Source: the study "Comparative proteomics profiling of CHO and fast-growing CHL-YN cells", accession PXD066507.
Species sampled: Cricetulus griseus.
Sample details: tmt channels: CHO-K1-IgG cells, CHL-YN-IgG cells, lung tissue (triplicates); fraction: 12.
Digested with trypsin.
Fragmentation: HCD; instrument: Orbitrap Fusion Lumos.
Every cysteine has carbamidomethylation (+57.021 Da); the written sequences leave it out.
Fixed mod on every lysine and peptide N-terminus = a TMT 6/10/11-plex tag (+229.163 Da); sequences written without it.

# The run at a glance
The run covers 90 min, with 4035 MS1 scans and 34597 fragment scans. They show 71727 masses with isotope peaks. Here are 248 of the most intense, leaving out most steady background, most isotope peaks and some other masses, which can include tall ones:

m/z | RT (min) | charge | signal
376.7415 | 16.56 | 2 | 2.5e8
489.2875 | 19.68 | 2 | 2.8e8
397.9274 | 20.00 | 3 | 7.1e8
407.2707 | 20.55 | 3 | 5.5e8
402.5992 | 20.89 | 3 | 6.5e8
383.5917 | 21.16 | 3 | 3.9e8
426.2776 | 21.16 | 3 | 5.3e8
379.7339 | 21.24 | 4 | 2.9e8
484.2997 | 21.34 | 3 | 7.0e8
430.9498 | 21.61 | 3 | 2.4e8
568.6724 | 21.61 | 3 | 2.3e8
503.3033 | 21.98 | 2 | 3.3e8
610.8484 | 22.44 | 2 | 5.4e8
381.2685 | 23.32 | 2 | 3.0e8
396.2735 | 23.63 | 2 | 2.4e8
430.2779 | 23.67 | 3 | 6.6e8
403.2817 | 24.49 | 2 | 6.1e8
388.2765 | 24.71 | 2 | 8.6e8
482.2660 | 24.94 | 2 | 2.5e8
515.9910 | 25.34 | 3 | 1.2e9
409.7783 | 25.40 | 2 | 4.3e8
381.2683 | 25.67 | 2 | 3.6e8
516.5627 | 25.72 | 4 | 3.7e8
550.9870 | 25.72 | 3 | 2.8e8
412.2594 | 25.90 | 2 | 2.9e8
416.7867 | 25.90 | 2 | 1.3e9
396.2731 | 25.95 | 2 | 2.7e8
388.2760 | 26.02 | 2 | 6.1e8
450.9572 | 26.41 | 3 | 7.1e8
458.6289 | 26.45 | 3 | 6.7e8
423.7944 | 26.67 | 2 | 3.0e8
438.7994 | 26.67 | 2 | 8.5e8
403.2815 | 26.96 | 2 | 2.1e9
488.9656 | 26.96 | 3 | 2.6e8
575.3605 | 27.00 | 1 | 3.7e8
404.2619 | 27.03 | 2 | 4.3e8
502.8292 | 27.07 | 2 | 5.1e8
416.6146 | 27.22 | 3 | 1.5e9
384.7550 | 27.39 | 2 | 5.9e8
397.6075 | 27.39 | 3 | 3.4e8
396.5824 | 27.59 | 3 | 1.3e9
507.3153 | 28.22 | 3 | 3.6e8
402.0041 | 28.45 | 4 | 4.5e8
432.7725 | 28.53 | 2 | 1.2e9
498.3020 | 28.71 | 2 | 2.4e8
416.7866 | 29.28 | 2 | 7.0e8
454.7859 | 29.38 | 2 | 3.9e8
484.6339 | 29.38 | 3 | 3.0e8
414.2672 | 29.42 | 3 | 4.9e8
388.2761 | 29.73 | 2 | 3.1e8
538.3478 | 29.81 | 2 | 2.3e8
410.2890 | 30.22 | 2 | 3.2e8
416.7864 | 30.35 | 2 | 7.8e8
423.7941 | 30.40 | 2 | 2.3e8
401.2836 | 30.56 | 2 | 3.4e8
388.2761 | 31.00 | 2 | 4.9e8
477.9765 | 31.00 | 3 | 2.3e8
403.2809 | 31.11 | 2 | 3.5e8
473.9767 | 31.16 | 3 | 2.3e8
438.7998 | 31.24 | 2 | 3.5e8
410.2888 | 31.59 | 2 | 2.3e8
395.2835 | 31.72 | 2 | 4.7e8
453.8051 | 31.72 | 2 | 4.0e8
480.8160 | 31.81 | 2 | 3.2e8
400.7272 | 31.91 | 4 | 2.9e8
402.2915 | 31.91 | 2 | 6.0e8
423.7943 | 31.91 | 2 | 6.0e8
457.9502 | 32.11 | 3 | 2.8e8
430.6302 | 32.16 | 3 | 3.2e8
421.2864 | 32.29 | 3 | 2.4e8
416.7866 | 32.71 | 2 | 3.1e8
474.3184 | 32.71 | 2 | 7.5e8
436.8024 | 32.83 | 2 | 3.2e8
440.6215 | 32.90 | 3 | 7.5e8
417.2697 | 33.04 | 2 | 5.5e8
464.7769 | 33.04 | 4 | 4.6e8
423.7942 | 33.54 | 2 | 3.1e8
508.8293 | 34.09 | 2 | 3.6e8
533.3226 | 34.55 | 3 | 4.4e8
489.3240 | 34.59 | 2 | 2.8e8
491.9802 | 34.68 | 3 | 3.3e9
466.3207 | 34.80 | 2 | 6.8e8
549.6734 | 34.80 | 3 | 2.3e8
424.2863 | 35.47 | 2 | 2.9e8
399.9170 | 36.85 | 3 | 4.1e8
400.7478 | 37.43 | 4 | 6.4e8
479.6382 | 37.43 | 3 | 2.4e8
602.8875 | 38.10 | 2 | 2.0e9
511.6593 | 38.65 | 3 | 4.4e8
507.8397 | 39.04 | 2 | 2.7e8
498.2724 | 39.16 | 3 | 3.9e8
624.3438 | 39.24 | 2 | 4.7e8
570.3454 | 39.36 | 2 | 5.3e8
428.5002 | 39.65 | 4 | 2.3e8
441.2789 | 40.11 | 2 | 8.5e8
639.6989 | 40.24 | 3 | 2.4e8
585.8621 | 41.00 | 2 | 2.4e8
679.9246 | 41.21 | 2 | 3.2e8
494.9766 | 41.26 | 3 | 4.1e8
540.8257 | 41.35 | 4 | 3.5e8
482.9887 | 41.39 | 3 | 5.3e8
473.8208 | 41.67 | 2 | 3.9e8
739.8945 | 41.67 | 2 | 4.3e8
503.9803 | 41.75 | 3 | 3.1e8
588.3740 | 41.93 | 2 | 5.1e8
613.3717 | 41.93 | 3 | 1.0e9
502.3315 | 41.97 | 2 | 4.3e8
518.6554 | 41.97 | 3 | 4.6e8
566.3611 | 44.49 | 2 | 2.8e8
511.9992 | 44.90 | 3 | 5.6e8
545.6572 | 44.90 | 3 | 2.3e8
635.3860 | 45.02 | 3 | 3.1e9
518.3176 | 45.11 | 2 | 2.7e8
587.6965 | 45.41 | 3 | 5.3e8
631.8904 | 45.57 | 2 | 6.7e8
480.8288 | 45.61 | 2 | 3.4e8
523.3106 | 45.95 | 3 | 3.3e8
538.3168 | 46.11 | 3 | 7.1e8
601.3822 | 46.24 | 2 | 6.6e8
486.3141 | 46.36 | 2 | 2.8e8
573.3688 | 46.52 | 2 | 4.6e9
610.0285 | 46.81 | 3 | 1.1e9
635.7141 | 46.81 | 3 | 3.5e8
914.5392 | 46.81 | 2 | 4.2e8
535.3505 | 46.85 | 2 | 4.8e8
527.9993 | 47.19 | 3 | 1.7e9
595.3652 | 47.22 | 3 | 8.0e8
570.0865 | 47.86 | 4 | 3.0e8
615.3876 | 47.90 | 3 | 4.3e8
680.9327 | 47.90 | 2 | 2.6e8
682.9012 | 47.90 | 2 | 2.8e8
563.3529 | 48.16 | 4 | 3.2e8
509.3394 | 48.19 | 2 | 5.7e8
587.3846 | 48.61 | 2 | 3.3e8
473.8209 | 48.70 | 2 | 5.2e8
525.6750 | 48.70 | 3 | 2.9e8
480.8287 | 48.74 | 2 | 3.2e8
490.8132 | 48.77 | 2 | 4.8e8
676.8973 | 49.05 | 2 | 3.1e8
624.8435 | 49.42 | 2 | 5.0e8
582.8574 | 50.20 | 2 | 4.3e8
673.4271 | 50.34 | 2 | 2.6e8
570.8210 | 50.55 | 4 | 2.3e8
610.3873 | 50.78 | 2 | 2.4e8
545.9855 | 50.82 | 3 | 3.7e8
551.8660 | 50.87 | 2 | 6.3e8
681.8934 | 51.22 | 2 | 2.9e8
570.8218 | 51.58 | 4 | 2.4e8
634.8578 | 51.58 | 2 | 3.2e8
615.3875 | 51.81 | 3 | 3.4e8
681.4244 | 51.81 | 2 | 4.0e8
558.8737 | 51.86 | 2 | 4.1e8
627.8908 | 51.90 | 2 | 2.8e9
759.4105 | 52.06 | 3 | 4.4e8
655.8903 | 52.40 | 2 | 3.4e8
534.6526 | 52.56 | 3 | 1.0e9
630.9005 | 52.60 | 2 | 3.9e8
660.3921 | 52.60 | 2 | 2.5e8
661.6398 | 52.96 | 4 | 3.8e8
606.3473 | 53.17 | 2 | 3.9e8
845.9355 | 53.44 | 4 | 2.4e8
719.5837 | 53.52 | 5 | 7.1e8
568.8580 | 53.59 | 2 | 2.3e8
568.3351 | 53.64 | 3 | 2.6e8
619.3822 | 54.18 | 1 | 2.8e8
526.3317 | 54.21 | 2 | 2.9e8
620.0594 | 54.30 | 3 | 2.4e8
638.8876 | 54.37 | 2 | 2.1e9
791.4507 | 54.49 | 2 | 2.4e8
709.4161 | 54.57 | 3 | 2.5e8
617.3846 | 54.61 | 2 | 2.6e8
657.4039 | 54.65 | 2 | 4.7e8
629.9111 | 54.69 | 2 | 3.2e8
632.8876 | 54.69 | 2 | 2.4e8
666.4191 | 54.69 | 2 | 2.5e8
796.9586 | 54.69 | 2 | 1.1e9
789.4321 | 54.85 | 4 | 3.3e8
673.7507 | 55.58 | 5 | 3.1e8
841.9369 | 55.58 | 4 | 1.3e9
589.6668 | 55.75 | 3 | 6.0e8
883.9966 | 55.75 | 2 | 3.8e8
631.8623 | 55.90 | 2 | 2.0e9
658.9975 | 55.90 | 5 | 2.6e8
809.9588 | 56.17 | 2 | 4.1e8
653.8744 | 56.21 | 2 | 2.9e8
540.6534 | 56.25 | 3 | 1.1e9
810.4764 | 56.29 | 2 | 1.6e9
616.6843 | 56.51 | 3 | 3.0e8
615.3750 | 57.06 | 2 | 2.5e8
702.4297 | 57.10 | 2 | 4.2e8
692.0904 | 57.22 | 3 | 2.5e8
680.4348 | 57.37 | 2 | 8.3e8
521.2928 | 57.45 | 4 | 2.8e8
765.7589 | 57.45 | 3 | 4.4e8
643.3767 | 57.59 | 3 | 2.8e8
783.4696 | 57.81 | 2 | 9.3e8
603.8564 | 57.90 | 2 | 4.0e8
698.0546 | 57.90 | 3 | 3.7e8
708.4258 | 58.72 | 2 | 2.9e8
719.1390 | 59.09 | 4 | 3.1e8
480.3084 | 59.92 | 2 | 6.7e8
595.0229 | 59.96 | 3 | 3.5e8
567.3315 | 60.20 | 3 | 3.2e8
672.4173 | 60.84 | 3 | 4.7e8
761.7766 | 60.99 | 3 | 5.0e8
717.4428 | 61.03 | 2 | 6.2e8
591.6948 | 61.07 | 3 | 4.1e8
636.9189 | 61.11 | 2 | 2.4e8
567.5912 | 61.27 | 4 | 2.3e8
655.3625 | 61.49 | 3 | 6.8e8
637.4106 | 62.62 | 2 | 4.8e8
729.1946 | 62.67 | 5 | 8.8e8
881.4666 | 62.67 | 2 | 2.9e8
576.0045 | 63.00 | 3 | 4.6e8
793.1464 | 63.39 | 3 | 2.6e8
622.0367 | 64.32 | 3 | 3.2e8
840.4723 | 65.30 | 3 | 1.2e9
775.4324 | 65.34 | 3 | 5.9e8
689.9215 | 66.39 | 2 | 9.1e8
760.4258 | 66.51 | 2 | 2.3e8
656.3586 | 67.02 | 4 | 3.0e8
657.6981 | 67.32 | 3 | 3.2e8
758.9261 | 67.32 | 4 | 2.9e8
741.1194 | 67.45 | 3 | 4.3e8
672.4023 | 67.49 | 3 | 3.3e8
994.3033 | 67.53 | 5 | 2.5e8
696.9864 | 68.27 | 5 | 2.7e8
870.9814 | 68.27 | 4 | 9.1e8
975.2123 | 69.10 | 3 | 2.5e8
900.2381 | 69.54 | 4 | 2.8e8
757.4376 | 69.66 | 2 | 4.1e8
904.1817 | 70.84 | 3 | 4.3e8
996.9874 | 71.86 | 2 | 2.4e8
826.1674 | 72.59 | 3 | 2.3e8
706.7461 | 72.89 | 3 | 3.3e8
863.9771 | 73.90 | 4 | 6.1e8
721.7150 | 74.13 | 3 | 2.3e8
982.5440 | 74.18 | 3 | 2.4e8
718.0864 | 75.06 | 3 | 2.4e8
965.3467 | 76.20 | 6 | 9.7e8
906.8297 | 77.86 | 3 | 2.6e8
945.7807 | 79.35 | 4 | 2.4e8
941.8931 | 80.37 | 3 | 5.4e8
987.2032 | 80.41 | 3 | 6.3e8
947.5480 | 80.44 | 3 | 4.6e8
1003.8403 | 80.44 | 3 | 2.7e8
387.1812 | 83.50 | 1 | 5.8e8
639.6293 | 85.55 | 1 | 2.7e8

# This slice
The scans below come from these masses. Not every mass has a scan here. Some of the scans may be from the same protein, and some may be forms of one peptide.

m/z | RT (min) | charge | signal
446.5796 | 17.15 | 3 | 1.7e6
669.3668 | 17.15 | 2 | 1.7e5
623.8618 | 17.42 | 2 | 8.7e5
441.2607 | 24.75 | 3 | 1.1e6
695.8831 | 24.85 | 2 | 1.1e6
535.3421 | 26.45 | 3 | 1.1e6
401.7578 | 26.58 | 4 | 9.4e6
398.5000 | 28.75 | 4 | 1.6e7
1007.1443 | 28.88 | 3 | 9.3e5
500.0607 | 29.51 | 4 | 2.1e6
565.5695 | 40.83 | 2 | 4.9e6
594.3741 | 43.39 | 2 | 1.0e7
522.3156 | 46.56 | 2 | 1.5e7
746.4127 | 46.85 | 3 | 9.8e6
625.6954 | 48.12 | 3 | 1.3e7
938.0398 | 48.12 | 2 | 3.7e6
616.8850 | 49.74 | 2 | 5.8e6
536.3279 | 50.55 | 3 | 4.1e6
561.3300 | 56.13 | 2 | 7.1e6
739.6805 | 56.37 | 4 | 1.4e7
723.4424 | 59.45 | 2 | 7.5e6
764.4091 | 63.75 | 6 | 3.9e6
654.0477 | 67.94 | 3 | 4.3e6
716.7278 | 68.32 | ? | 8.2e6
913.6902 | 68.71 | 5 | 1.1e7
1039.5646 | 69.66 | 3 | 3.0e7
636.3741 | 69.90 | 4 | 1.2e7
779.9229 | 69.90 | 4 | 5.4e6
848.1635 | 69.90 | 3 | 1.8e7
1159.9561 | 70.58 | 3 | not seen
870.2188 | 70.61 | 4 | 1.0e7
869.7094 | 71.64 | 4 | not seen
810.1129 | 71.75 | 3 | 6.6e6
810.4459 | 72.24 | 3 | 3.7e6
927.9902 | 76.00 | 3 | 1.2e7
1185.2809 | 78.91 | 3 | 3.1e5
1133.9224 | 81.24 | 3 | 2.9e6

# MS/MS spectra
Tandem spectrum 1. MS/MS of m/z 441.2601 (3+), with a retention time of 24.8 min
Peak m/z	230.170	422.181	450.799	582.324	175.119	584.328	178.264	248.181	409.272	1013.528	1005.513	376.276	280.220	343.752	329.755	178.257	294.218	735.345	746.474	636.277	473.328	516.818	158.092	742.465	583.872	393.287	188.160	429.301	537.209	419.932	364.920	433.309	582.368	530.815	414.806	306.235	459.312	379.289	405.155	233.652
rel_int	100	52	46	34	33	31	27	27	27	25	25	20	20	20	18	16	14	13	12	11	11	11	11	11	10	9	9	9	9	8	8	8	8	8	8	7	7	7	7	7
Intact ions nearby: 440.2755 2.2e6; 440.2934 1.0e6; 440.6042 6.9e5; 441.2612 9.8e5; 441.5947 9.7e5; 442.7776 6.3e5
Potential peptides:
1. KVVDCSR	confident, 99%
Peak labels: 230.170 [intact tag], 422.181 [y(3)+], 450.799 [b(4)++], 175.119 [y(1)+], 343.752 [b(2)++], 294.218 [b(1)++], 735.345 [y(6)+], 636.277 [y(5)+], 158.092 [y(1)-NH3+], 393.287 [b(3)++], 537.209 [y(4)+], 530.815 [b(5)++], 405.155 [y(3)-NH3+]

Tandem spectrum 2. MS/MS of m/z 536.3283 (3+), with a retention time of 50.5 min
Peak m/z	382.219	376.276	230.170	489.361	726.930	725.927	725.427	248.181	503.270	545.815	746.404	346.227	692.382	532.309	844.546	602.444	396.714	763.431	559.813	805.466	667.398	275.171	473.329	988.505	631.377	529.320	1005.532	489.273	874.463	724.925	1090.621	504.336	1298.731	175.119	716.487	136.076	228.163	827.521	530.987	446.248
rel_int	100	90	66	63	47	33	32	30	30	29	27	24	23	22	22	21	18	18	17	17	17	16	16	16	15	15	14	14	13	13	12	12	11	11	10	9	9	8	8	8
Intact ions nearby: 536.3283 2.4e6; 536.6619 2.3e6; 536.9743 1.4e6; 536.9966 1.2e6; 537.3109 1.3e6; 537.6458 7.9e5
Potential peptides:
1. YRVDQNLLK	confident, 99%
Peak labels: 382.219 [b(4)++], 376.276 [y(1)+], 230.170 [intact tag], 489.361 [y(2)+], 503.270 [b(6)++], 746.404 [b(4)-NH3+], 532.309 [b(2)-NH3+], 844.546 [y(5)+], 602.444 [y(3)+], 763.431 [b(4)+], 559.813 [b(7)++], 275.171 [b(2)++], 988.505 [b(6)-NH3+], 631.377 [b(3)-NH3+], 1005.532 [b(6)+], 874.463 [b(5)-NH3+], 716.487 [y(4)+], 136.076 [imm(Y)], 827.521 [y(5)-NH3+], 446.248 [b(5)++]

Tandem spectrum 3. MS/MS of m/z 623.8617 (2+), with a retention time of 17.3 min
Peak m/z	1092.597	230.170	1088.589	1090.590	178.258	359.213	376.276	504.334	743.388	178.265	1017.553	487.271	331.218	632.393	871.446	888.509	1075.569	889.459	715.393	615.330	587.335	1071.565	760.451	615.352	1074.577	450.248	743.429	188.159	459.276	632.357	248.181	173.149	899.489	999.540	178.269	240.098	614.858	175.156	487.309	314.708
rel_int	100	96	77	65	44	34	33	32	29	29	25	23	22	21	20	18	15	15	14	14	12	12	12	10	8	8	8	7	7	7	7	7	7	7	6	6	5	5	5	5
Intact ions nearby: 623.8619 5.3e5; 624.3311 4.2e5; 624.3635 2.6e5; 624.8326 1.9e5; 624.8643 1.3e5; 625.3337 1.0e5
Potential peptides:
1. EQAQGQK	possible, 45%
2. EQQAQGK	unlikely, 20%
3. EQAQQGK	unlikely, 5%
The peaks leave doubt about the order of one residue pair.
Peak labels (top candidate): 230.170 [intact tag], 359.213 [b(1)+], 376.276 [y(1)+], 504.334 [y(2)+], 743.388 [b(5)+], 487.271 [b(2)+], 331.218 [a(1)+], 871.446 [b(6)+], 888.509 [y(6)+], 715.393 [a(5)+], 760.451 [y(5)+], 615.352 [precursor-NH3++], 743.429 [y(5)-NH3+], 459.276 [a(2)+], 614.858 [precursor-H2O++], 487.309 [y(2)-NH3+]

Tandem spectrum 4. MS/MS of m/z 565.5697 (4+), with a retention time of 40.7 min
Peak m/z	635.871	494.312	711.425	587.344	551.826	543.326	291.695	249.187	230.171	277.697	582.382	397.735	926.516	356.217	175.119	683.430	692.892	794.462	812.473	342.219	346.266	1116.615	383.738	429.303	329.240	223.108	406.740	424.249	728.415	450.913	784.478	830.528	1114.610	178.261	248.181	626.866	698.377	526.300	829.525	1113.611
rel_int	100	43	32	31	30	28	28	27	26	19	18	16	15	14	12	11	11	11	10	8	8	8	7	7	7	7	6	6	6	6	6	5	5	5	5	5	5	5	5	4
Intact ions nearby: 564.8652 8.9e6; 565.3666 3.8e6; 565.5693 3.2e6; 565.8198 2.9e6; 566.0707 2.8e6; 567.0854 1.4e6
Potential peptides: unassigned

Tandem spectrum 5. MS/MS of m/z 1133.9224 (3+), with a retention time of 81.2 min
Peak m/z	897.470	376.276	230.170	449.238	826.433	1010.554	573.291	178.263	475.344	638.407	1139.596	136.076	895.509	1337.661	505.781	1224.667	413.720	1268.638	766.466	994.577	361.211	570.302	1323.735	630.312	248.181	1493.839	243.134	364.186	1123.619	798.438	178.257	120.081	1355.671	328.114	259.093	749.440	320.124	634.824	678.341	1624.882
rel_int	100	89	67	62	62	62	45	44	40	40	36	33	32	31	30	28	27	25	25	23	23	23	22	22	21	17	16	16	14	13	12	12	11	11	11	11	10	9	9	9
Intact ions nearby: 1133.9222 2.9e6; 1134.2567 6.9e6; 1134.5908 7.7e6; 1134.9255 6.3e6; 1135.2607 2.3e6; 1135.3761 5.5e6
Potential peptides:
1. MPDGPVALEESYSAVMGIVTEVEQYVK	confident, 99%
Peak labels: 897.470 [b(7)+], 376.276 [y(1)+], 230.170 [intact tag], 826.433 [b(6)+], 1010.554 [b(8)+], 573.291 [b(3)+], 475.344 [y(2)+], 638.407 [y(3)+], 1139.596 [b(9)+], 136.076 [imm(Y)], 895.509 [y(5)+], 1337.661 [b(11)-H2O+], 1224.667 [y(8)+], 1268.638 [b(10)+], 766.466 [y(4)+], 994.577 [y(6)+], 361.211 [b(1)+], 1323.735 [y(9)+], 630.312 [b(4)+], 1493.839 [y(11)+], 243.134 [int(LE)], 1123.619 [y(7)+], 798.438 [a(6)+], 1355.671 [b(11)+], 259.093 [int(EE)], 749.440 [y(4)-NH3+], 1624.882 [y(12)+]

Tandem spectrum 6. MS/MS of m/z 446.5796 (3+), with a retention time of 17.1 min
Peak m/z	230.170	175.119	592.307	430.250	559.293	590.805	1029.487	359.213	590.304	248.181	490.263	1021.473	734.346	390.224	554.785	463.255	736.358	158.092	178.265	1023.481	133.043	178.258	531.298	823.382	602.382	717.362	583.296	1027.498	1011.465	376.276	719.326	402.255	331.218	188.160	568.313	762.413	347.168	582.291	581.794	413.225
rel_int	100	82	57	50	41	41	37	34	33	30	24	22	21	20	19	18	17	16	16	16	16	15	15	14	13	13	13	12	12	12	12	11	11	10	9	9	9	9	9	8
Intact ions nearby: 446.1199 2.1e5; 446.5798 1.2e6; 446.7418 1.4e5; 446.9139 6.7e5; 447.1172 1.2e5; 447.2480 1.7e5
Potential peptides:
1. EAECSKR	confident, 99%
Peak labels: 230.170 [intact tag], 175.119 [y(1)+], 430.250 [b(2)+], 559.293 [b(3)+], 359.213 [b(1)+], 490.263 [y(6)++], 390.224 [y(4)++], 158.092 [y(1)-NH3+], 133.043 [imm(C(cam))], 531.298 [a(3)+], 602.382 [y(3)-NH3+], 719.326 [b(4)+], 402.255 [a(2)+], 331.218 [a(1)+], 762.413 [y(4)-NH3+]

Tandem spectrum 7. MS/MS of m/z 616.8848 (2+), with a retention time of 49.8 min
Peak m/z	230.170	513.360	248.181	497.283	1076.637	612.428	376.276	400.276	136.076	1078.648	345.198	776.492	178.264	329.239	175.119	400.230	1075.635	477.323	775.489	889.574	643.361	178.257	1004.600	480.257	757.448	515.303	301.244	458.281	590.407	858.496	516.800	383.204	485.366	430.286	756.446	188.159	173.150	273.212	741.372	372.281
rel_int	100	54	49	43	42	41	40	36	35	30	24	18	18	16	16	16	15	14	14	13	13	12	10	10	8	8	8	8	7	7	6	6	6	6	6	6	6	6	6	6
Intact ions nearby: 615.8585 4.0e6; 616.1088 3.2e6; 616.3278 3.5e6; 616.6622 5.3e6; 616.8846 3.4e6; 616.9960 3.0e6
Potential peptides:
1. DLGQLTK	confident, 99%
Peak labels: 230.170 [intact tag], 376.276 [y(1)+], 345.198 [b(1)+], 477.323 [y(2)+], 775.489 [y(5)+], 643.361 [b(4)+], 515.303 [b(3)+], 458.281 [b(2)+], 590.407 [y(3)+], 430.286 [a(2)+], 756.446 [b(5)+]
Further peaks fit a co-eluting peptide: VALVYGQM[Oxidation]NEPPGAR, charge 3, m/z 616.33; its peaks: 175.119 [y(1)+], 400.230 [y(4)+], 400.276 [b(2)+], 497.283 [y(5)+], 513.360 [b(3)+], 612.428 [b(4)+]

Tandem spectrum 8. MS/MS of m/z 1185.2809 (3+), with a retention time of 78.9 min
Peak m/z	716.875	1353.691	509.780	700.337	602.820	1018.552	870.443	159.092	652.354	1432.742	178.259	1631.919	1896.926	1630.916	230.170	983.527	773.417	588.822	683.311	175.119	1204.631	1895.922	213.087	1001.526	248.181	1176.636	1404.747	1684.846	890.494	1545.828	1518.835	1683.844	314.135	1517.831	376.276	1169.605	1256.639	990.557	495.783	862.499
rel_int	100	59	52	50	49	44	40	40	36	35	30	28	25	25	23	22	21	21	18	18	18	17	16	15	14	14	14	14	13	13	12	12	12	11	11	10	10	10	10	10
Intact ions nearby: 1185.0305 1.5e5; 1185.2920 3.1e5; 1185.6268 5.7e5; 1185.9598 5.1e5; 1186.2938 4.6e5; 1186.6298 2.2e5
Potential peptides:
1. REEFVQWVELLPDTQTPSWLGLPNNAER	confident, 99%
Peak labels: 716.875 [b(9)++], 1353.691 [y(12)+], 509.780 [b(6)++], 700.337 [y(6)+], 602.820 [b(7)++], 1018.552 [b(6)+], 870.443 [y(8)+], 159.092 [imm(W)], 652.354 [b(8)++], 1432.742 [b(9)+], 1896.926 [y(17)+ isotope], 230.170 [intact tag], 983.527 [y(9)+], 773.417 [b(10)++], 683.311 [y(6)-NH3+], 175.119 [y(1)+], 1204.631 [b(7)+], 1895.922 [y(17)+], 213.087 [int(PD)], 1001.526 [b(6)-NH3+], 1176.636 [a(7)+], 1404.747 [a(9)+], 1684.846 [y(15)+ isotope], 890.494 [b(5)+], 1545.828 [b(10)+], 1518.835 [a(10)+ isotope], 1683.844 [y(15)+], 314.135 [int(PDT)], 1517.831 [a(10)+], 1169.605 [y(10)+], 1256.639 [y(11)+], 990.557 [a(6)+], 862.499 [a(5)+]

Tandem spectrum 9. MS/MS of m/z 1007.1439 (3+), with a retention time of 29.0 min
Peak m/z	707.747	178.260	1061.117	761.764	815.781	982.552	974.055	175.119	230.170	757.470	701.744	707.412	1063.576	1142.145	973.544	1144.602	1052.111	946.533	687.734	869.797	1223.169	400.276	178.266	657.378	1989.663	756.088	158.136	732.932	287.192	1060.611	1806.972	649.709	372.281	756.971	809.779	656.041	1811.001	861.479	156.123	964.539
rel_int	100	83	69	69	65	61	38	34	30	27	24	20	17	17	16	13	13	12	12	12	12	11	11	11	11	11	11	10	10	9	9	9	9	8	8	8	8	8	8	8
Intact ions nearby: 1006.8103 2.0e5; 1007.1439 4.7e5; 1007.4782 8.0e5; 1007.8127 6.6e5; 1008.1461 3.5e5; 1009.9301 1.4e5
Potential peptides: no confident match

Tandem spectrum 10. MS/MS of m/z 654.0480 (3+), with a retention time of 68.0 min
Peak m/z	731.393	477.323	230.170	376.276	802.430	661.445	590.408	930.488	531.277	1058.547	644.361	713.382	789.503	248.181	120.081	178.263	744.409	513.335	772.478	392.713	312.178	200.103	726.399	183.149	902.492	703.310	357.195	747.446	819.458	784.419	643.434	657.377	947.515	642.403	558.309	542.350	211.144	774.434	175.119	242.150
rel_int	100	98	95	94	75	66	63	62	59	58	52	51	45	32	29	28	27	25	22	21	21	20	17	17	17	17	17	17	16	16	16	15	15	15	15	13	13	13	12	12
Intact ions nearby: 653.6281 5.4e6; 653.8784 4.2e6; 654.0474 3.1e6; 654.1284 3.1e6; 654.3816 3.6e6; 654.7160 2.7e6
Potential peptides:
1. WDLSAQQIQALTK	confident, 99%
Peak labels: 731.393 [b(4)+], 477.323 [y(2)+], 230.170 [intact tag], 376.276 [y(1)+], 802.430 [b(5)+], 661.445 [y(4)+], 590.408 [y(3)+], 930.488 [b(6)+], 531.277 [b(2)+], 1058.547 [b(7)+], 644.361 [b(3)+], 713.382 [b(4)-H2O+], 789.503 [y(5)+], 772.478 [y(5)-NH3+], 200.103 [int(AQ)], 902.492 [a(6)+], 784.419 [b(5)-H2O+], 643.434 [y(4)-H2O+], 774.434 [a(5)+], 242.150 [int(QI)]
Further peaks fit a co-eluting peptide: QEAVSMIPPLLLNVEPHHK, charge 4, m/z 653.38; its peaks: 513.335 [y(2)+], 558.309 [b(3)+], 657.377 [b(4)+], 744.409 [b(5)+], 747.446 [y(4)+]

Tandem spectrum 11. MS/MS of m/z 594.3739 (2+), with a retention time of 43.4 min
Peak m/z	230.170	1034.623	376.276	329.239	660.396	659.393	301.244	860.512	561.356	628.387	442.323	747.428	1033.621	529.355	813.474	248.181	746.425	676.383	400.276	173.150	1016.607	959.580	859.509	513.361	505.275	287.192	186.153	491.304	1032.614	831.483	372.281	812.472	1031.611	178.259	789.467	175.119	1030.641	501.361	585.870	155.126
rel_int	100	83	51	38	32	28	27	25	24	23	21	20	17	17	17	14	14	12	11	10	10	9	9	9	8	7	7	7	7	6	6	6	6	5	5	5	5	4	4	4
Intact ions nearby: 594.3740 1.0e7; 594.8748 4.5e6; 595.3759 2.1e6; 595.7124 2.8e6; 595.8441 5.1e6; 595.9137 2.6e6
Potential peptides:
1. VLGESPK	possible, 40%
Peak labels: 230.170 [intact tag], 376.276 [y(1)+], 329.239 [b(1)+], 301.244 [a(1)+], 628.387 [b(4)+], 442.323 [b(2)+], 746.425 [y(5)+], 859.509 [y(6)+], 812.472 [b(6)+]

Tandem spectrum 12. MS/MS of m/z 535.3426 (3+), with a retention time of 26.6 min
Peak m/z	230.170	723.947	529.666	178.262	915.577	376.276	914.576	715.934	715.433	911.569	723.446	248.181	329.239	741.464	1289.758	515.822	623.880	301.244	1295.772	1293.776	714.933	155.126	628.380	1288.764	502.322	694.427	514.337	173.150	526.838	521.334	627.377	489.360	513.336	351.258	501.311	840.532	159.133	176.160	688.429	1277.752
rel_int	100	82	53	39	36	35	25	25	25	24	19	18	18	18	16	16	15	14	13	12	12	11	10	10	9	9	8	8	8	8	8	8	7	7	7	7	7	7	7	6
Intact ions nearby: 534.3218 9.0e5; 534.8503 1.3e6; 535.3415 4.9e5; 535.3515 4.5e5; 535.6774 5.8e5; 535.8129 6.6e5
Potential peptides:
1. KREENLK	probable, 90%
Peak labels: 230.170 [intact tag], 529.666 [precursor-NH3+++], 376.276 [y(1)+], 489.360 [y(2)+], 501.311 [b(4)++]

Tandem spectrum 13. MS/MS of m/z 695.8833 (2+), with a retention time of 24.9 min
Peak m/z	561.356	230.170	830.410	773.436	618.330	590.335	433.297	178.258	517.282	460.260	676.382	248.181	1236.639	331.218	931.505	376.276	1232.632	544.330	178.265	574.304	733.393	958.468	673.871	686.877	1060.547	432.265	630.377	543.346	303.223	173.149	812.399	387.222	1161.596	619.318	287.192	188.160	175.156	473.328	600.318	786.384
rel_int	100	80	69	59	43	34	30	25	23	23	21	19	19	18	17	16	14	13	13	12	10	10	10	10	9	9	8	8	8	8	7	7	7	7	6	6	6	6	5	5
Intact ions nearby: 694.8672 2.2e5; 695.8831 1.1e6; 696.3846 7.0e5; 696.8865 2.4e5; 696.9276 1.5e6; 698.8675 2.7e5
Potential peptides:
1. QDLEDANK	probable, 85%
Peak labels: 561.356 [y(3)+], 230.170 [intact tag], 830.410 [b(5)+], 676.382 [y(4)+], 376.276 [y(1)+], 544.330 [y(3)-NH3+], 686.877 [precursor-H2O++], 543.346 [y(3)-H2O+], 812.399 [b(5)-H2O+]

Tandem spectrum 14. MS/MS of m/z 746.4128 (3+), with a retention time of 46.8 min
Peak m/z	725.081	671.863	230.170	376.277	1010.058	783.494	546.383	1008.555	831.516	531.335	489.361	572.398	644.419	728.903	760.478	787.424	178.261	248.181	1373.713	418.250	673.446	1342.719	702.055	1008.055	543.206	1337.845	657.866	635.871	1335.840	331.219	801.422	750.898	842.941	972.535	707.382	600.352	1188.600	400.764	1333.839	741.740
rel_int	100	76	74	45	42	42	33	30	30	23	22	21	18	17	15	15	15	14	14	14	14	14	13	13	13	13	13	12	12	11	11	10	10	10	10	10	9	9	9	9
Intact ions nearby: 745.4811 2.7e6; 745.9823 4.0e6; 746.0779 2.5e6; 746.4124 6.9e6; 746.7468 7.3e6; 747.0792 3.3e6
Potential peptides:
1. TSILRPGGSEDASTM[Oxidation]LK	confident, 99%
Peak labels: 725.081 [precursor-CH4SO+++], 671.863 [b(11)++], 230.170 [intact tag], 376.277 [y(1)+], 783.494 [b(5)-NH3+], 831.516 [y(6)-CH4SO+], 531.335 [b(3)+], 489.361 [y(2)+], 572.398 [y(3)-CH4SO+], 644.419 [b(4)+], 760.478 [y(5)-CH4SO+], 1373.713 [y(12)-CH4SO+], 418.250 [b(2)+], 673.446 [y(4)-CH4SO+], 1342.719 [b(11)+], 543.206 [int(PGGSED)], 331.219 [b(1)+], 801.422 [b(14)++], 750.898 [b(13)++], 707.382 [b(12)++], 400.764 [b(5)++]

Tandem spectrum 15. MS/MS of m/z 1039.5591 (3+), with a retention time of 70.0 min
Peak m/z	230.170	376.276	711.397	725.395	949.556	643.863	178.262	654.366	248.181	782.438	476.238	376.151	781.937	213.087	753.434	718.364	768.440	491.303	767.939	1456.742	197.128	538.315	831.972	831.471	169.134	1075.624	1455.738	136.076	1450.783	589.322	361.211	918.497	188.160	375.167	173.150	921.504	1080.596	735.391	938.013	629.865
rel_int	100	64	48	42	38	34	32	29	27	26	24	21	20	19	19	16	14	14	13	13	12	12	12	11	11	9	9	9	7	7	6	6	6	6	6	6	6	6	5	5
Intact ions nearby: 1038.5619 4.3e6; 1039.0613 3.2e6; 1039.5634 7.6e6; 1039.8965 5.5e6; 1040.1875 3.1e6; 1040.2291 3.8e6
Potential peptides:
1. MDLEKPNYIVPDYMPVVYDK	confident, 99%
Peak labels: 230.170 [intact tag], 376.276 [y(1)+], 725.395 [b(8)++], 949.556 [y(6)+], 643.863 [b(7)++], 654.366 [y(3)+], 782.438 [b(9)++ isotope], 476.238 [b(2)+], 376.151 [int(PDY)], 781.937 [b(9)++], 213.087 [int(PD)], 753.434 [y(4)+], 718.364 [b(4)+], 491.303 [y(2)+], 1456.742 [y(10)+ isotope], 197.128 [int(VP)], 538.315 [b(5)++], 831.972 [b(10)++ isotope], 831.471 [b(10)++], 169.134 [int(VP-CO)], 1075.624 [b(5)+], 1455.738 [y(10)+], 136.076 [imm(Y)], 589.322 [b(3)+], 361.211 [b(1)+], 375.167 [int(PNY)], 1080.596 [y(7)+]

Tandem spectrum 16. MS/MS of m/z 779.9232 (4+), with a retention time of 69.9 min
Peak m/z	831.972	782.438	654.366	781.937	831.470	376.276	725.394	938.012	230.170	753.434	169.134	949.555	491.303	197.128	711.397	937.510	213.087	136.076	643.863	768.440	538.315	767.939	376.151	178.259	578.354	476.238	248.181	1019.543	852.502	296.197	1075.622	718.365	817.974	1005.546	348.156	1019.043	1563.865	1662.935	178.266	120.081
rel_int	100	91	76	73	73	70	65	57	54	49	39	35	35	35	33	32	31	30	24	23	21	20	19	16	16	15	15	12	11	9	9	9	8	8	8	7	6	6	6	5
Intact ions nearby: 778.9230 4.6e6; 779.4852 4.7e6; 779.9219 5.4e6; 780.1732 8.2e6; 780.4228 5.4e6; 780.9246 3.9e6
The same neutral mass as scan 15, at another charge and at about the same time. The peaks in common include that scan's b(8)++, b(9)++, b(10)++, y(1)+, y(2)+, y(3)+, y(4)+ and y(6)+.
Potential peptides:
1. MDLEKPNYIVPDYMPVVYDK	confident, 99%
Peak labels: 831.972 [b(10)++ isotope], 782.438 [b(9)++ isotope], 654.366 [y(3)+], 781.937 [b(9)++], 831.470 [b(10)++], 376.276 [y(1)+], 725.394 [b(8)++], 938.012 [b(12)++ isotope], 230.170 [intact tag], 753.434 [y(4)+], 169.134 [int(VP-CO)], 949.555 [y(6)+], 491.303 [y(2)+], 197.128 [int(VP)], 937.510 [b(12)++], 213.087 [int(PD)], 136.076 [imm(Y)], 643.863 [b(7)++], 538.315 [b(5)++], 376.151 [int(PDY)], 476.238 [b(2)+], 1019.543 [b(13)++ isotope], 852.502 [y(5)+], 296.197 [int(PVV)], 1075.622 [b(5)+], 718.365 [b(4)+], 1019.043 [b(13)++]

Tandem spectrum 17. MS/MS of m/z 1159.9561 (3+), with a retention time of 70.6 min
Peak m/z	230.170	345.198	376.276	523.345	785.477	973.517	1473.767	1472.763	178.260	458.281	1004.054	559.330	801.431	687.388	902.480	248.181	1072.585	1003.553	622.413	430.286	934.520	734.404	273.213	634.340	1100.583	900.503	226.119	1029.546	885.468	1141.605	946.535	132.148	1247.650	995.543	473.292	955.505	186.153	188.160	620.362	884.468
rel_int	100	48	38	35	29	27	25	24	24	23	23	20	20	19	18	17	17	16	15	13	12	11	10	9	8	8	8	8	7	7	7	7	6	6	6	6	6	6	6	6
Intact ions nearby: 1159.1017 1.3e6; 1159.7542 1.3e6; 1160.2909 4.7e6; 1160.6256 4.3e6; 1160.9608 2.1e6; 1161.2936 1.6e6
Potential peptides:
1. DLTQNTAVSINFKDPQFAEDYVFK	confident, 99%
Peak labels: 230.170 [intact tag], 345.198 [b(1)+], 376.276 [y(1)+], 523.345 [y(2)+], 785.477 [y(4)+], 973.517 [b(7)+], 1473.767 [y(10)+ isotope], 1472.763 [y(10)+], 458.281 [b(2)+], 1004.054 [b(14)++ isotope], 559.330 [b(3)+], 801.431 [b(5)+], 687.388 [b(4)+], 902.480 [b(6)+], 1072.585 [b(8)+], 1003.553 [b(14)++], 622.413 [y(3)+], 430.286 [a(2)+], 734.404 [int(NFKD)], 1100.583 [y(7)+], 900.503 [y(5)+], 226.119 [int(PQ)], 1029.546 [y(6)+], 1141.605 [b(9)-H2O+], 1247.650 [y(8)+], 473.292 [int(KD)], 955.505 [b(7)-H2O+], 620.362 [int(FKD)], 884.468 [b(6)-H2O+]

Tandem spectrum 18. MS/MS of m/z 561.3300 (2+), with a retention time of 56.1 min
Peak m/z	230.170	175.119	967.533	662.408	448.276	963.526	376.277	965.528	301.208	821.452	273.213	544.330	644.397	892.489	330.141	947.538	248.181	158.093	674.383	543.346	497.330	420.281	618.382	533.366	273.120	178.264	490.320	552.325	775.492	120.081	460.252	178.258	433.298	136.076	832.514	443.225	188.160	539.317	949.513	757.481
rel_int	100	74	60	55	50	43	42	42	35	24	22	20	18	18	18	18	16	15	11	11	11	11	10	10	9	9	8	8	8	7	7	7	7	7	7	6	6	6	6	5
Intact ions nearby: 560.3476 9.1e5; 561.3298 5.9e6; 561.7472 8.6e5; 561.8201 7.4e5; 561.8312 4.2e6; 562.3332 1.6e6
Potential peptides:
1. AFITIGDR	confident, 99%
Peak labels: 230.170 [intact tag], 175.119 [y(1)+], 662.408 [b(4)+], 448.276 [b(2)+], 301.208 [b(1)+], 821.452 [y(7)+], 273.213 [a(1)+], 644.397 [b(4)-H2O+], 330.141 [y(3)-NH3+], 947.538 [b(7)+], 158.093 [y(1)-NH3+], 674.383 [y(6)+], 543.346 [b(3)-H2O+], 420.281 [a(2)+], 533.366 [a(3)+], 273.120 [y(2)-NH3+], 552.325 [precursor-H2O++], 775.492 [b(5)+], 120.081 [imm(F)], 460.252 [y(4)+], 832.514 [b(6)+], 443.225 [y(4)-NH3+], 757.481 [b(5)-H2O+]

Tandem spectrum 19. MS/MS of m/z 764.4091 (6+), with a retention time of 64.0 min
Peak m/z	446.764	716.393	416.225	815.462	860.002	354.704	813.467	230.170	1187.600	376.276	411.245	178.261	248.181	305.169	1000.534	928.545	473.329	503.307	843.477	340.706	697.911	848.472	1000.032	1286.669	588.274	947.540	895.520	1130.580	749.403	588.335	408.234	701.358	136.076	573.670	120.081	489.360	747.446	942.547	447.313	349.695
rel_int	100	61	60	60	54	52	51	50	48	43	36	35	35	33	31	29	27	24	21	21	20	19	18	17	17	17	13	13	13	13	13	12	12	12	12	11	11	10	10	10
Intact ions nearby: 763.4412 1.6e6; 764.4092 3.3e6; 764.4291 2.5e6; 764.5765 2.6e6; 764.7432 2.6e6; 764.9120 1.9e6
Potential peptides:
1. AWTQVLLGQAEDKAEVDM[Oxidation]DTDAPQVSHKPGGEPK as its M+1 isotope	probable, 90%
Peak labels: 716.393 [b(4)+], 815.462 [b(5)+], 860.002 [y(12)++], 813.467 [y(6)+], 230.170 [intact tag], 376.276 [y(1)+], 928.545 [b(6)+], 473.329 [y(2)+], 697.911 [y(9)++], 895.520 [y(13)++], 588.335 [b(3)+], 573.670 [y(12)+++], 747.446 [y(10)++]

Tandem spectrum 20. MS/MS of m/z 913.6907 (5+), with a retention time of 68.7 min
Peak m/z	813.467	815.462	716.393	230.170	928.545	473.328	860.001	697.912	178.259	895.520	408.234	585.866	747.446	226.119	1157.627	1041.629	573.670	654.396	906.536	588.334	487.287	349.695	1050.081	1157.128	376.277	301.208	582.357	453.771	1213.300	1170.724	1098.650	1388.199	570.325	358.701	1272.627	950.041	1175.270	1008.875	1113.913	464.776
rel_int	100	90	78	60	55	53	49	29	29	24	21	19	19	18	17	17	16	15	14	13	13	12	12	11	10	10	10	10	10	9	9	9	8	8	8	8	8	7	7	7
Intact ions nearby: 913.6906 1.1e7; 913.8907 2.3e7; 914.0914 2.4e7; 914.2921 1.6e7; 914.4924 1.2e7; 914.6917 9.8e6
Potential peptides:
1. AWTQVLLGQAEDKAEVDMDTDAPQVSHKPGGEPK	confident, 99%
Peak labels: 813.467 [y(6)+], 815.462 [b(5)+], 716.393 [b(4)+], 230.170 [intact tag], 928.545 [b(6)+], 473.328 [y(2)+], 860.001 [y(12)++], 697.912 [y(9)++], 895.520 [y(13)++], 585.866 [y(7)++], 747.446 [y(10)++], 226.119 [int(PQ)], 1157.627 [b(17)++ isotope], 1041.629 [b(7)+], 573.670 [y(12)+++], 654.396 [y(8)++], 906.536 [int(PQVSHK)], 588.334 [b(3)+], 487.287 [b(2)+], 1050.081 [b(15)++], 1157.128 [b(17)++], 376.277 [y(1)+], 301.208 [b(1)+], 582.357 [int(SHK)], 1170.724 [y(7)+], 1098.650 [b(8)+], 1388.199 [b(21)++], 570.325 [b(3)-H2O+], 950.041 [b(13)++], 1175.270 [y(27)+++]

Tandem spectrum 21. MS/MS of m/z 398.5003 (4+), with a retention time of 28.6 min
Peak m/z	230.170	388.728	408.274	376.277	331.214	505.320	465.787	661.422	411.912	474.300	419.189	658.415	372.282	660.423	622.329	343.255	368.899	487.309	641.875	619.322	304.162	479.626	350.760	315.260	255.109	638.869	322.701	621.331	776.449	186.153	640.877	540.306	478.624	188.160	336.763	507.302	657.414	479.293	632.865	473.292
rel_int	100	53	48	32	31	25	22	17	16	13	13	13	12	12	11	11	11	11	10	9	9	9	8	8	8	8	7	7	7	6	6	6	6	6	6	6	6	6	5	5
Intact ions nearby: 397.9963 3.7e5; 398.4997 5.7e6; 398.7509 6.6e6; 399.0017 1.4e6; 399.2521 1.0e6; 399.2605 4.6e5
Potential peptides:
1. LKDDREK	confident, 99%
Peak labels: 230.170 [intact tag], 388.728 [y(4)++], 408.274 [b(3)++], 376.277 [y(1)+], 331.214 [y(3)++], 505.320 [y(2)+], 465.787 [b(4)++], 661.422 [y(3)+], 343.255 [b(1)+], 487.309 [y(2)-H2O+], 350.760 [b(2)++], 315.260 [a(1)+], 322.701 [y(3)-NH3++], 776.449 [y(4)+], 473.292 [int(KD)]

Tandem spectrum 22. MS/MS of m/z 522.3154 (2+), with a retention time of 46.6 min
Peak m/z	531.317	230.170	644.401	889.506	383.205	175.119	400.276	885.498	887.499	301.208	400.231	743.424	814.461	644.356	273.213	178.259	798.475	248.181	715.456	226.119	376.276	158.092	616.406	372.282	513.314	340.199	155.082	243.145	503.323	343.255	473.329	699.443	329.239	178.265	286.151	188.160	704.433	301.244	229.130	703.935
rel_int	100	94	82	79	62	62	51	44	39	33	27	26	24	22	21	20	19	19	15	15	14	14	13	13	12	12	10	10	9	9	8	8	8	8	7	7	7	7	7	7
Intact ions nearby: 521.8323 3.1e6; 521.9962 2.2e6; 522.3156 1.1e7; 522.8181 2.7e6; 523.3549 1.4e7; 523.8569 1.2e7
Potential peptides:
1. AVMLPGAR	confident, 99%
Peak labels: 531.317 [b(3)+], 230.170 [intact tag], 644.401 [b(4)+], 383.205 [y(4)-NH3+], 175.119 [y(1)+], 400.276 [b(2)+], 301.208 [b(1)+], 400.231 [y(4)+], 743.424 [y(7)+], 644.356 [y(6)+], 273.213 [a(1)+], 798.475 [b(6)+], 226.119 [int(PGA)], 158.092 [y(1)-NH3+], 616.406 [a(4)+], 372.282 [a(2)+], 513.314 [y(5)+], 155.082 [int(PG)], 503.323 [a(3)+], 286.151 [y(3)-NH3+], 229.130 [y(2)-NH3+]

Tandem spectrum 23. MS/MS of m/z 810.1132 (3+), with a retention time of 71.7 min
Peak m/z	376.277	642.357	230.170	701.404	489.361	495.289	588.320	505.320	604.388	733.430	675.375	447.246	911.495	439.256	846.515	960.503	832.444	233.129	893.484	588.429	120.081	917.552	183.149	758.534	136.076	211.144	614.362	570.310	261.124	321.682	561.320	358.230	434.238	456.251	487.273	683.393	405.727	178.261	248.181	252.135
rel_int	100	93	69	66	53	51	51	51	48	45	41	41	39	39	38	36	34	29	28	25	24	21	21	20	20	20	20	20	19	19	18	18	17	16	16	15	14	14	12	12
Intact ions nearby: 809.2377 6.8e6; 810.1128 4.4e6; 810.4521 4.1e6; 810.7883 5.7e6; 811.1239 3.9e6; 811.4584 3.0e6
Potential peptides:
1. DAATIMQPYFTSN[Deamidated]GLVIK	probable, 85%
Peak labels: 376.277 [y(1)+], 230.170 [intact tag], 701.404 [b(5)+], 489.361 [y(2)+], 588.320 [b(4)+], 960.503 [b(7)+], 832.444 [b(6)+], 588.429 [y(3)+], 120.081 [imm(F)], 758.534 [y(5)+], 136.076 [imm(Y)], 570.310 [b(4)-H2O+], 487.273 [b(3)+], 683.393 [b(5)-H2O+]

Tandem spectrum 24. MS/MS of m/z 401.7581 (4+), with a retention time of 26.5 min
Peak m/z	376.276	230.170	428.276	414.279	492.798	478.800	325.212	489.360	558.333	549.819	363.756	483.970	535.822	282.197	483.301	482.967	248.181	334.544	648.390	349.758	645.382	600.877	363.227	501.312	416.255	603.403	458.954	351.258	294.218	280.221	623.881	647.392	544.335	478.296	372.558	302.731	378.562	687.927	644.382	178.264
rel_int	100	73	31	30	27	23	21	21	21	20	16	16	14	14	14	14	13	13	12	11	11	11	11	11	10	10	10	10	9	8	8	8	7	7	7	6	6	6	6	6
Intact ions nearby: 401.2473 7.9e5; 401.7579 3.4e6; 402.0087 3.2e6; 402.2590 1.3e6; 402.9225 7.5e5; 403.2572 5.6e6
The same neutral mass as scan 12, at another charge and at about the same time. Shared peaks include that scan's b(4)++, y(1)+ and y(2)+.
Potential peptides:
1. KREENLK	probable, 95%
Peak labels: 376.276 [y(1)+], 230.170 [intact tag], 428.276 [b(3)-NH3++], 492.798 [b(4)-NH3++], 489.360 [y(2)+], 558.333 [b(5)++], 549.819 [b(5)-NH3++], 363.756 [b(2)-NH3++], 334.544 [b(4)+++], 501.312 [b(4)++], 603.403 [y(3)+], 294.218 [b(1)++], 372.558 [b(5)+++]

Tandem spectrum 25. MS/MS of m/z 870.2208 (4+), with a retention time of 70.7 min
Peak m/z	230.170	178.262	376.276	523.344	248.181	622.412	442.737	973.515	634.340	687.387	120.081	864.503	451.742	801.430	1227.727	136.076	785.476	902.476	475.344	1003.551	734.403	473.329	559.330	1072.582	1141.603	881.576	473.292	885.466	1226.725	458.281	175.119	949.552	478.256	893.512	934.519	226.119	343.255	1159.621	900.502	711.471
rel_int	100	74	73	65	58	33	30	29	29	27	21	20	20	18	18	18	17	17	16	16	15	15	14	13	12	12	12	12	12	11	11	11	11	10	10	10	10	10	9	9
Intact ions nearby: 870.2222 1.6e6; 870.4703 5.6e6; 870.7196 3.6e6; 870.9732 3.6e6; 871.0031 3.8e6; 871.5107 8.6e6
The same neutral mass as scan 17, in a different charge state and at about the same time. Recurring here: scan 17's b(7)+, b(8)+, b(14)++, y(1)+, y(2)+, y(3)+, y(4)+ and y(5)+.
Potential peptides:
1. DLTQNTAVSINFKDPQFAEDYVFK	confident, 99%
Peak labels: 230.170 [intact tag], 376.276 [y(1)+], 523.344 [y(2)+], 622.412 [y(3)+], 973.515 [b(7)+], 687.387 [b(4)+], 120.081 [imm(F)], 801.430 [b(5)+], 136.076 [imm(Y)], 785.476 [y(4)+], 902.476 [b(6)+], 1003.551 [b(14)++], 734.403 [int(NFKD)], 559.330 [b(3)+], 1072.582 [b(8)+], 1141.603 [b(9)-H2O+], 473.292 [int(KD)], 458.281 [b(2)+], 226.119 [int(PQ)], 1159.621 [b(9)+], 900.502 [y(5)+]

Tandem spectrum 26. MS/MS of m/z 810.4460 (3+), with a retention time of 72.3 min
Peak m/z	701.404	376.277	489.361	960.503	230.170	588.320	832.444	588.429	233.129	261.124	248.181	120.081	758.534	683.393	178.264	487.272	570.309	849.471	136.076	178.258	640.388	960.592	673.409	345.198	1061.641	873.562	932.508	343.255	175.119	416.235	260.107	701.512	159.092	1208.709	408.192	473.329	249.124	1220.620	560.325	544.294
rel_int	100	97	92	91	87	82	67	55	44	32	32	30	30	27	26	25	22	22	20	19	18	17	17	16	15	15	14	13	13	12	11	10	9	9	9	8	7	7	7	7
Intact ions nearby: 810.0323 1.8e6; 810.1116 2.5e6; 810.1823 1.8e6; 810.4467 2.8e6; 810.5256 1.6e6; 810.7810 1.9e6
Potential peptides:
1. DAATIMQPYFTSN[Deamidated]GLVIK as its M+1 isotope	probable, 90%
Peak labels: 701.404 [b(5)+], 376.277 [y(1)+], 489.361 [y(2)+], 960.503 [b(7)+], 230.170 [intact tag], 588.320 [b(4)+], 832.444 [b(6)+], 588.429 [y(3)+], 233.129 [int(PY-CO)], 261.124 [int(PY)], 120.081 [imm(F)], 758.534 [y(5)+], 683.393 [b(5)-H2O+], 487.272 [b(3)+], 570.309 [b(4)-H2O+], 136.076 [imm(Y)], 960.592 [y(7)+], 673.409 [a(5)+], 345.198 [b(1)+], 1061.641 [y(8)+], 873.562 [y(6)+], 932.508 [a(7)+], 416.235 [b(2)+], 260.107 [int(MQ)], 701.512 [y(4)+], 1208.709 [y(9)+], 408.192 [int(PYF)], 249.124 [int(FT)], 1220.620 [b(9)+], 560.325 [a(4)+]

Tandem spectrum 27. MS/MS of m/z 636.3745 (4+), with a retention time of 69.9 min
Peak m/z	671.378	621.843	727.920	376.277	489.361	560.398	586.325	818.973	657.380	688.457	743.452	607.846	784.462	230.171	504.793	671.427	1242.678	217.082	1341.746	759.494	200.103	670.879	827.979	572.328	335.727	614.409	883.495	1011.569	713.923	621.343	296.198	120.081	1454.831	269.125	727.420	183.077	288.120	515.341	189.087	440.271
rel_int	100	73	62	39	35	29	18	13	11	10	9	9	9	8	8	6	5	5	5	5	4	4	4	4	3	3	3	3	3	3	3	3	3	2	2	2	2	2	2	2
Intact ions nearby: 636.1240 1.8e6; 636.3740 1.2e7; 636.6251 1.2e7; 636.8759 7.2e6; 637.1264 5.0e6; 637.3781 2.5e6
Potential peptides:
1. YKEEYAVLISEAQAIK	confident, 99%
Peak labels: 671.378 [b(7)++], 621.843 [b(6)++], 727.920 [b(8)++], 376.277 [y(1)+], 489.361 [y(2)+], 560.398 [y(3)+], 586.325 [b(5)++], 818.973 [b(10)-H2O++], 688.457 [y(4)+], 784.462 [b(9)++], 230.171 [intact tag], 504.793 [b(4)++], 671.427 [y(4)-NH3+], 1242.678 [b(6)+], 217.082 [int(SE)], 1341.746 [b(7)+], 759.494 [y(5)+], 200.103 [int(AQ)], 827.979 [b(10)++], 883.495 [b(11)-H2O++], 1454.831 [b(8)+], 288.120 [int(SEA)], 189.087 [int(SE-CO)], 440.271 [b(3)++]

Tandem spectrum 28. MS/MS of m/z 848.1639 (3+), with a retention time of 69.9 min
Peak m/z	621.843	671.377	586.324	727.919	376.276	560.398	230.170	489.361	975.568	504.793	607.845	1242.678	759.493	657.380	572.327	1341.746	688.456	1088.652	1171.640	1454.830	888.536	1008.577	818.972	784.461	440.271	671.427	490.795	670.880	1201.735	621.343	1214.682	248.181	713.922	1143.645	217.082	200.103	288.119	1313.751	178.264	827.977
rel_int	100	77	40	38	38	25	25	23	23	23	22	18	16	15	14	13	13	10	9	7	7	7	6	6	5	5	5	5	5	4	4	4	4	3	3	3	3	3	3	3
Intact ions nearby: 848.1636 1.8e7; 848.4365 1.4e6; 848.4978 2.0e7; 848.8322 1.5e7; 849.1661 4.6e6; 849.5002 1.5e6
Same neutral mass as scan 27, in a different charge state and at about the same time. Recurring here: scan 27's b(8)++, b(9)++, b(10)++, y(1)+, y(2)+, y(3)+, y(4)+ and y(5)+.
Potential peptides:
1. YKEEYAVLISEAQAIK	confident, 99%
Peak labels: 621.843 [b(6)++], 671.377 [b(7)++], 586.324 [b(5)++], 727.919 [b(8)++], 376.276 [y(1)+], 560.398 [y(3)+], 230.170 [intact tag], 489.361 [y(2)+], 975.568 [y(7)+], 504.793 [b(4)++], 1242.678 [b(6)+], 759.493 [y(5)+], 1341.746 [b(7)+], 688.456 [y(4)+], 1088.652 [y(8)+], 1171.640 [b(5)+], 1454.830 [b(8)+], 888.536 [y(6)+], 1008.577 [b(4)+], 818.972 [b(10)-H2O++], 784.461 [b(9)++], 440.271 [b(3)++], 671.427 [y(4)-NH3+], 1201.735 [y(9)+], 1214.682 [a(6)+], 1143.645 [a(5)+], 217.082 [int(SE)], 200.103 [int(AQ)], 288.119 [int(SEA)], 1313.751 [a(7)+], 827.977 [b(10)++]

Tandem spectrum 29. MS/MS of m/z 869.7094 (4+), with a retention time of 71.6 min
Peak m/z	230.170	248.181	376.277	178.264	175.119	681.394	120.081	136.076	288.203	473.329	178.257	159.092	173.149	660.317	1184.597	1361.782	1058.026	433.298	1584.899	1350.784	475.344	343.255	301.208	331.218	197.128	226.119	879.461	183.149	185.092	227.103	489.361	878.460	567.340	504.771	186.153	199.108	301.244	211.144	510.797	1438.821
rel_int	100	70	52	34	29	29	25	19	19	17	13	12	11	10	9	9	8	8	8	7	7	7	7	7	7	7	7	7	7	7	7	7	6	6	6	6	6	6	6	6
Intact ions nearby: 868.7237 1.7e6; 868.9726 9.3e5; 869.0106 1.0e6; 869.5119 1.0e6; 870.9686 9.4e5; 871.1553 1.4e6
Potential peptides:
1. FNRYPLIIDPSGQATEFIMNEYKDR	possible, 60%
Peak labels: 230.170 [intact tag], 175.119 [y(1)+], 681.394 [b(9)++], 120.081 [imm(F)], 136.076 [imm(Y)], 1184.597 [y(7)+], 1361.782 [b(9)+], 1058.026 [y(16)++], 567.340 [b(7)++], 510.797 [b(6)++]

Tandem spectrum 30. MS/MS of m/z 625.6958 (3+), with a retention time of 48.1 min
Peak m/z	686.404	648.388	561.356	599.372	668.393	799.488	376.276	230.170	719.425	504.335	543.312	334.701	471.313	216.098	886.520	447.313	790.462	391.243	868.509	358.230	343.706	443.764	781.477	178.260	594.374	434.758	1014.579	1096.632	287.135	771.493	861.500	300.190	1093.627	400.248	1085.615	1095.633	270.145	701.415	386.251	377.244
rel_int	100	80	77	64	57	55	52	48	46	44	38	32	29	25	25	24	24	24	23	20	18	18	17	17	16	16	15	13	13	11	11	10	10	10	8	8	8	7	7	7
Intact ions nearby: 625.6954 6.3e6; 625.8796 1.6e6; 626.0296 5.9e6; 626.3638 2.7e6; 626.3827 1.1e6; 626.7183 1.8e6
Potential peptides:
1. QLQSISQAAASGGAK	confident, 99%
Peak labels: 686.404 [b(4)+], 648.388 [y(5)+], 561.356 [y(4)+], 599.372 [b(3)+], 668.393 [b(4)-H2O+], 799.488 [b(5)+], 376.276 [y(1)+], 230.170 [intact tag], 719.425 [y(6)+], 504.335 [y(3)+], 471.313 [b(2)+], 216.098 [int(QS)], 886.520 [b(6)+], 447.313 [y(2)+], 790.462 [y(7)+], 868.509 [b(6)-H2O+], 358.230 [b(1)+], 781.477 [b(5)-H2O+], 1014.579 [b(7)+], 287.135 [int(SQA)], 771.493 [a(5)+], 861.500 [y(8)+], 1085.615 [b(8)+], 701.415 [y(6)-H2O+]

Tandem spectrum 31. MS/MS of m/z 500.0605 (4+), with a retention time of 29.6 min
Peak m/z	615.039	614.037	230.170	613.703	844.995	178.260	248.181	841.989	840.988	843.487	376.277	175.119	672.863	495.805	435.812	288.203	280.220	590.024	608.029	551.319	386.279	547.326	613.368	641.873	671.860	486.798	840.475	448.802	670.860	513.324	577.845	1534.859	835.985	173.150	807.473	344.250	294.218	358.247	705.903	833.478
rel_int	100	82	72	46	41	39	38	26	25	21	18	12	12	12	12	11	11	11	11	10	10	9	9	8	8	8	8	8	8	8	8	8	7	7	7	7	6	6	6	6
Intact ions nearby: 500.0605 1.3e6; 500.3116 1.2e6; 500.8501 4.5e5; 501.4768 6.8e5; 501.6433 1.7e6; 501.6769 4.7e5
Potential peptides:
1. KQQEEYKK	probable, 90%
Peak labels: 230.170 [intact tag], 376.277 [y(1)+], 495.805 [precursor-NH3++++], 551.319 [b(5)++], 641.873 [y(6)++], 486.798 [b(4)++], 448.802 [y(3)++], 513.324 [y(4)++], 577.845 [y(5)++], 294.218 [b(1)++], 358.247 [b(2)++], 705.903 [y(7)++]

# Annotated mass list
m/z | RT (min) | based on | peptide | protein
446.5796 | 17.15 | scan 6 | EAECSKR | Thop1
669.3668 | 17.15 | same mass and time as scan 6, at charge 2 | EAECSKR | Thop1
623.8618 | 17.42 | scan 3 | EQAQGQK (only a guess) | -
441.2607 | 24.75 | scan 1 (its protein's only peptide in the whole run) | KVVDCSR | Slc7a1 (rests on one peptide)
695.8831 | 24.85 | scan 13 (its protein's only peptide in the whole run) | QDLEDANK | Gcc1 (rests on one peptide)
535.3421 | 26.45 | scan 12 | KREENLK | Dync1h1
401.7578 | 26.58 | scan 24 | KREENLK | Dync1h1
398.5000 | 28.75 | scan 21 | LKDDREK | Dync1h1
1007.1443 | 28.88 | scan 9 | unknown | -
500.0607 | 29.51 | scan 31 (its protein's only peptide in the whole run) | KQQEEYKK | Uba5 (rests on one peptide)
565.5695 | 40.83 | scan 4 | unknown | -
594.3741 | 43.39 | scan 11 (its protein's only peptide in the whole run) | VLGESPK (only a guess) | Agrn, if the peptide is right (rests on one peptide)
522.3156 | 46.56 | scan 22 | AVMLPGAR | Xrn2
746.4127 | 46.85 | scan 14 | TSILRPGGSEDASTM[Oxidation]LK | Thop1
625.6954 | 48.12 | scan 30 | QLQSISQAAASGGAK | Dync1h1
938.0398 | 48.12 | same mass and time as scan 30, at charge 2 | QLQSISQAAASGGAK | Dync1h1
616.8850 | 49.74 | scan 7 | DLGQLTK | Pygl
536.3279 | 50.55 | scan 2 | YRVDQNLLK | Thop1
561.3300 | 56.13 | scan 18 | AFITIGDR | Map2k3
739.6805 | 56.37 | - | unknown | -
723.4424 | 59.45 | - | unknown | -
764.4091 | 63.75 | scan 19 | AWTQVLLGQAEDKAEVDM[Oxidation]DTDAPQVSHKPGGEPK as its M+1 isotope | Dync1h1
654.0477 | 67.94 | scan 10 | WDLSAQQIQALTK | Thop1
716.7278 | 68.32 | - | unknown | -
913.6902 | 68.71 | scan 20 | AWTQVLLGQAEDKAEVDMDTDAPQVSHKPGGEPK | Dync1h1
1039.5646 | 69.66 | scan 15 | MDLEKPNYIVPDYMPVVYDK | Dync1h1
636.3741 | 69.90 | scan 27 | YKEEYAVLISEAQAIK | Dync1h1
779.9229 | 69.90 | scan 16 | MDLEKPNYIVPDYMPVVYDK | Dync1h1
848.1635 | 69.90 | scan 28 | YKEEYAVLISEAQAIK | Dync1h1
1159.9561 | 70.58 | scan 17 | DLTQNTAVSINFKDPQFAEDYVFK | Xrn2
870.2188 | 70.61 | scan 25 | DLTQNTAVSINFKDPQFAEDYVFK | Xrn2
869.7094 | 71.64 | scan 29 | FNRYPLIIDPSGQATEFIMNEYKDR (uncertain) | Dync1h1, if the peptide is right
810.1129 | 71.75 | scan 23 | DAATIMQPYFTSN[Deamidated]GLVIK | Dync1h1
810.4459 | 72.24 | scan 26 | DAATIMQPYFTSN[Deamidated]GLVIK as its M+1 isotope | Dync1h1
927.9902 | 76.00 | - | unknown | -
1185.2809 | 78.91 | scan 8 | REEFVQWVELLPDTQTPSWLGLPNNAER | Dync1h1
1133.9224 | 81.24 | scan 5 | MPDGPVALEESYSAVMGIVTEVEQYVK | Dync1h1

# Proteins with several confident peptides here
- Scans 2, 6, 10 and 14: 4 peptides of Thimet oligopeptidase (Thop1, A0A9J7JTR1). These scans cover residues 26-38, 330-336, 361-369 and 655-671 of its 699 residues.
- Scans 5, 8, 12, 15, 16, 19, 20, 21, 23, 24, 26, 27, 28 and 30: 9 peptides of Cytoplasmic dynein 1 heavy chain 1 (Dync1h1, A0A8C2QIZ6). These scans cover residues 445-451, 925-958, 1030-1056, 1294-1300, 2422-2439, 3117-3136, 3451-3466, 4306-4333 and 4492-4506 of its 4650 residues. Scan 29 may belong here too.
- Scans 17, 22 and 25: 2 peptides of 5'-3' exoribonuclease (Xrn2, A0A9J7JRX3). These scans cover residues 742-773 of its 948 residues.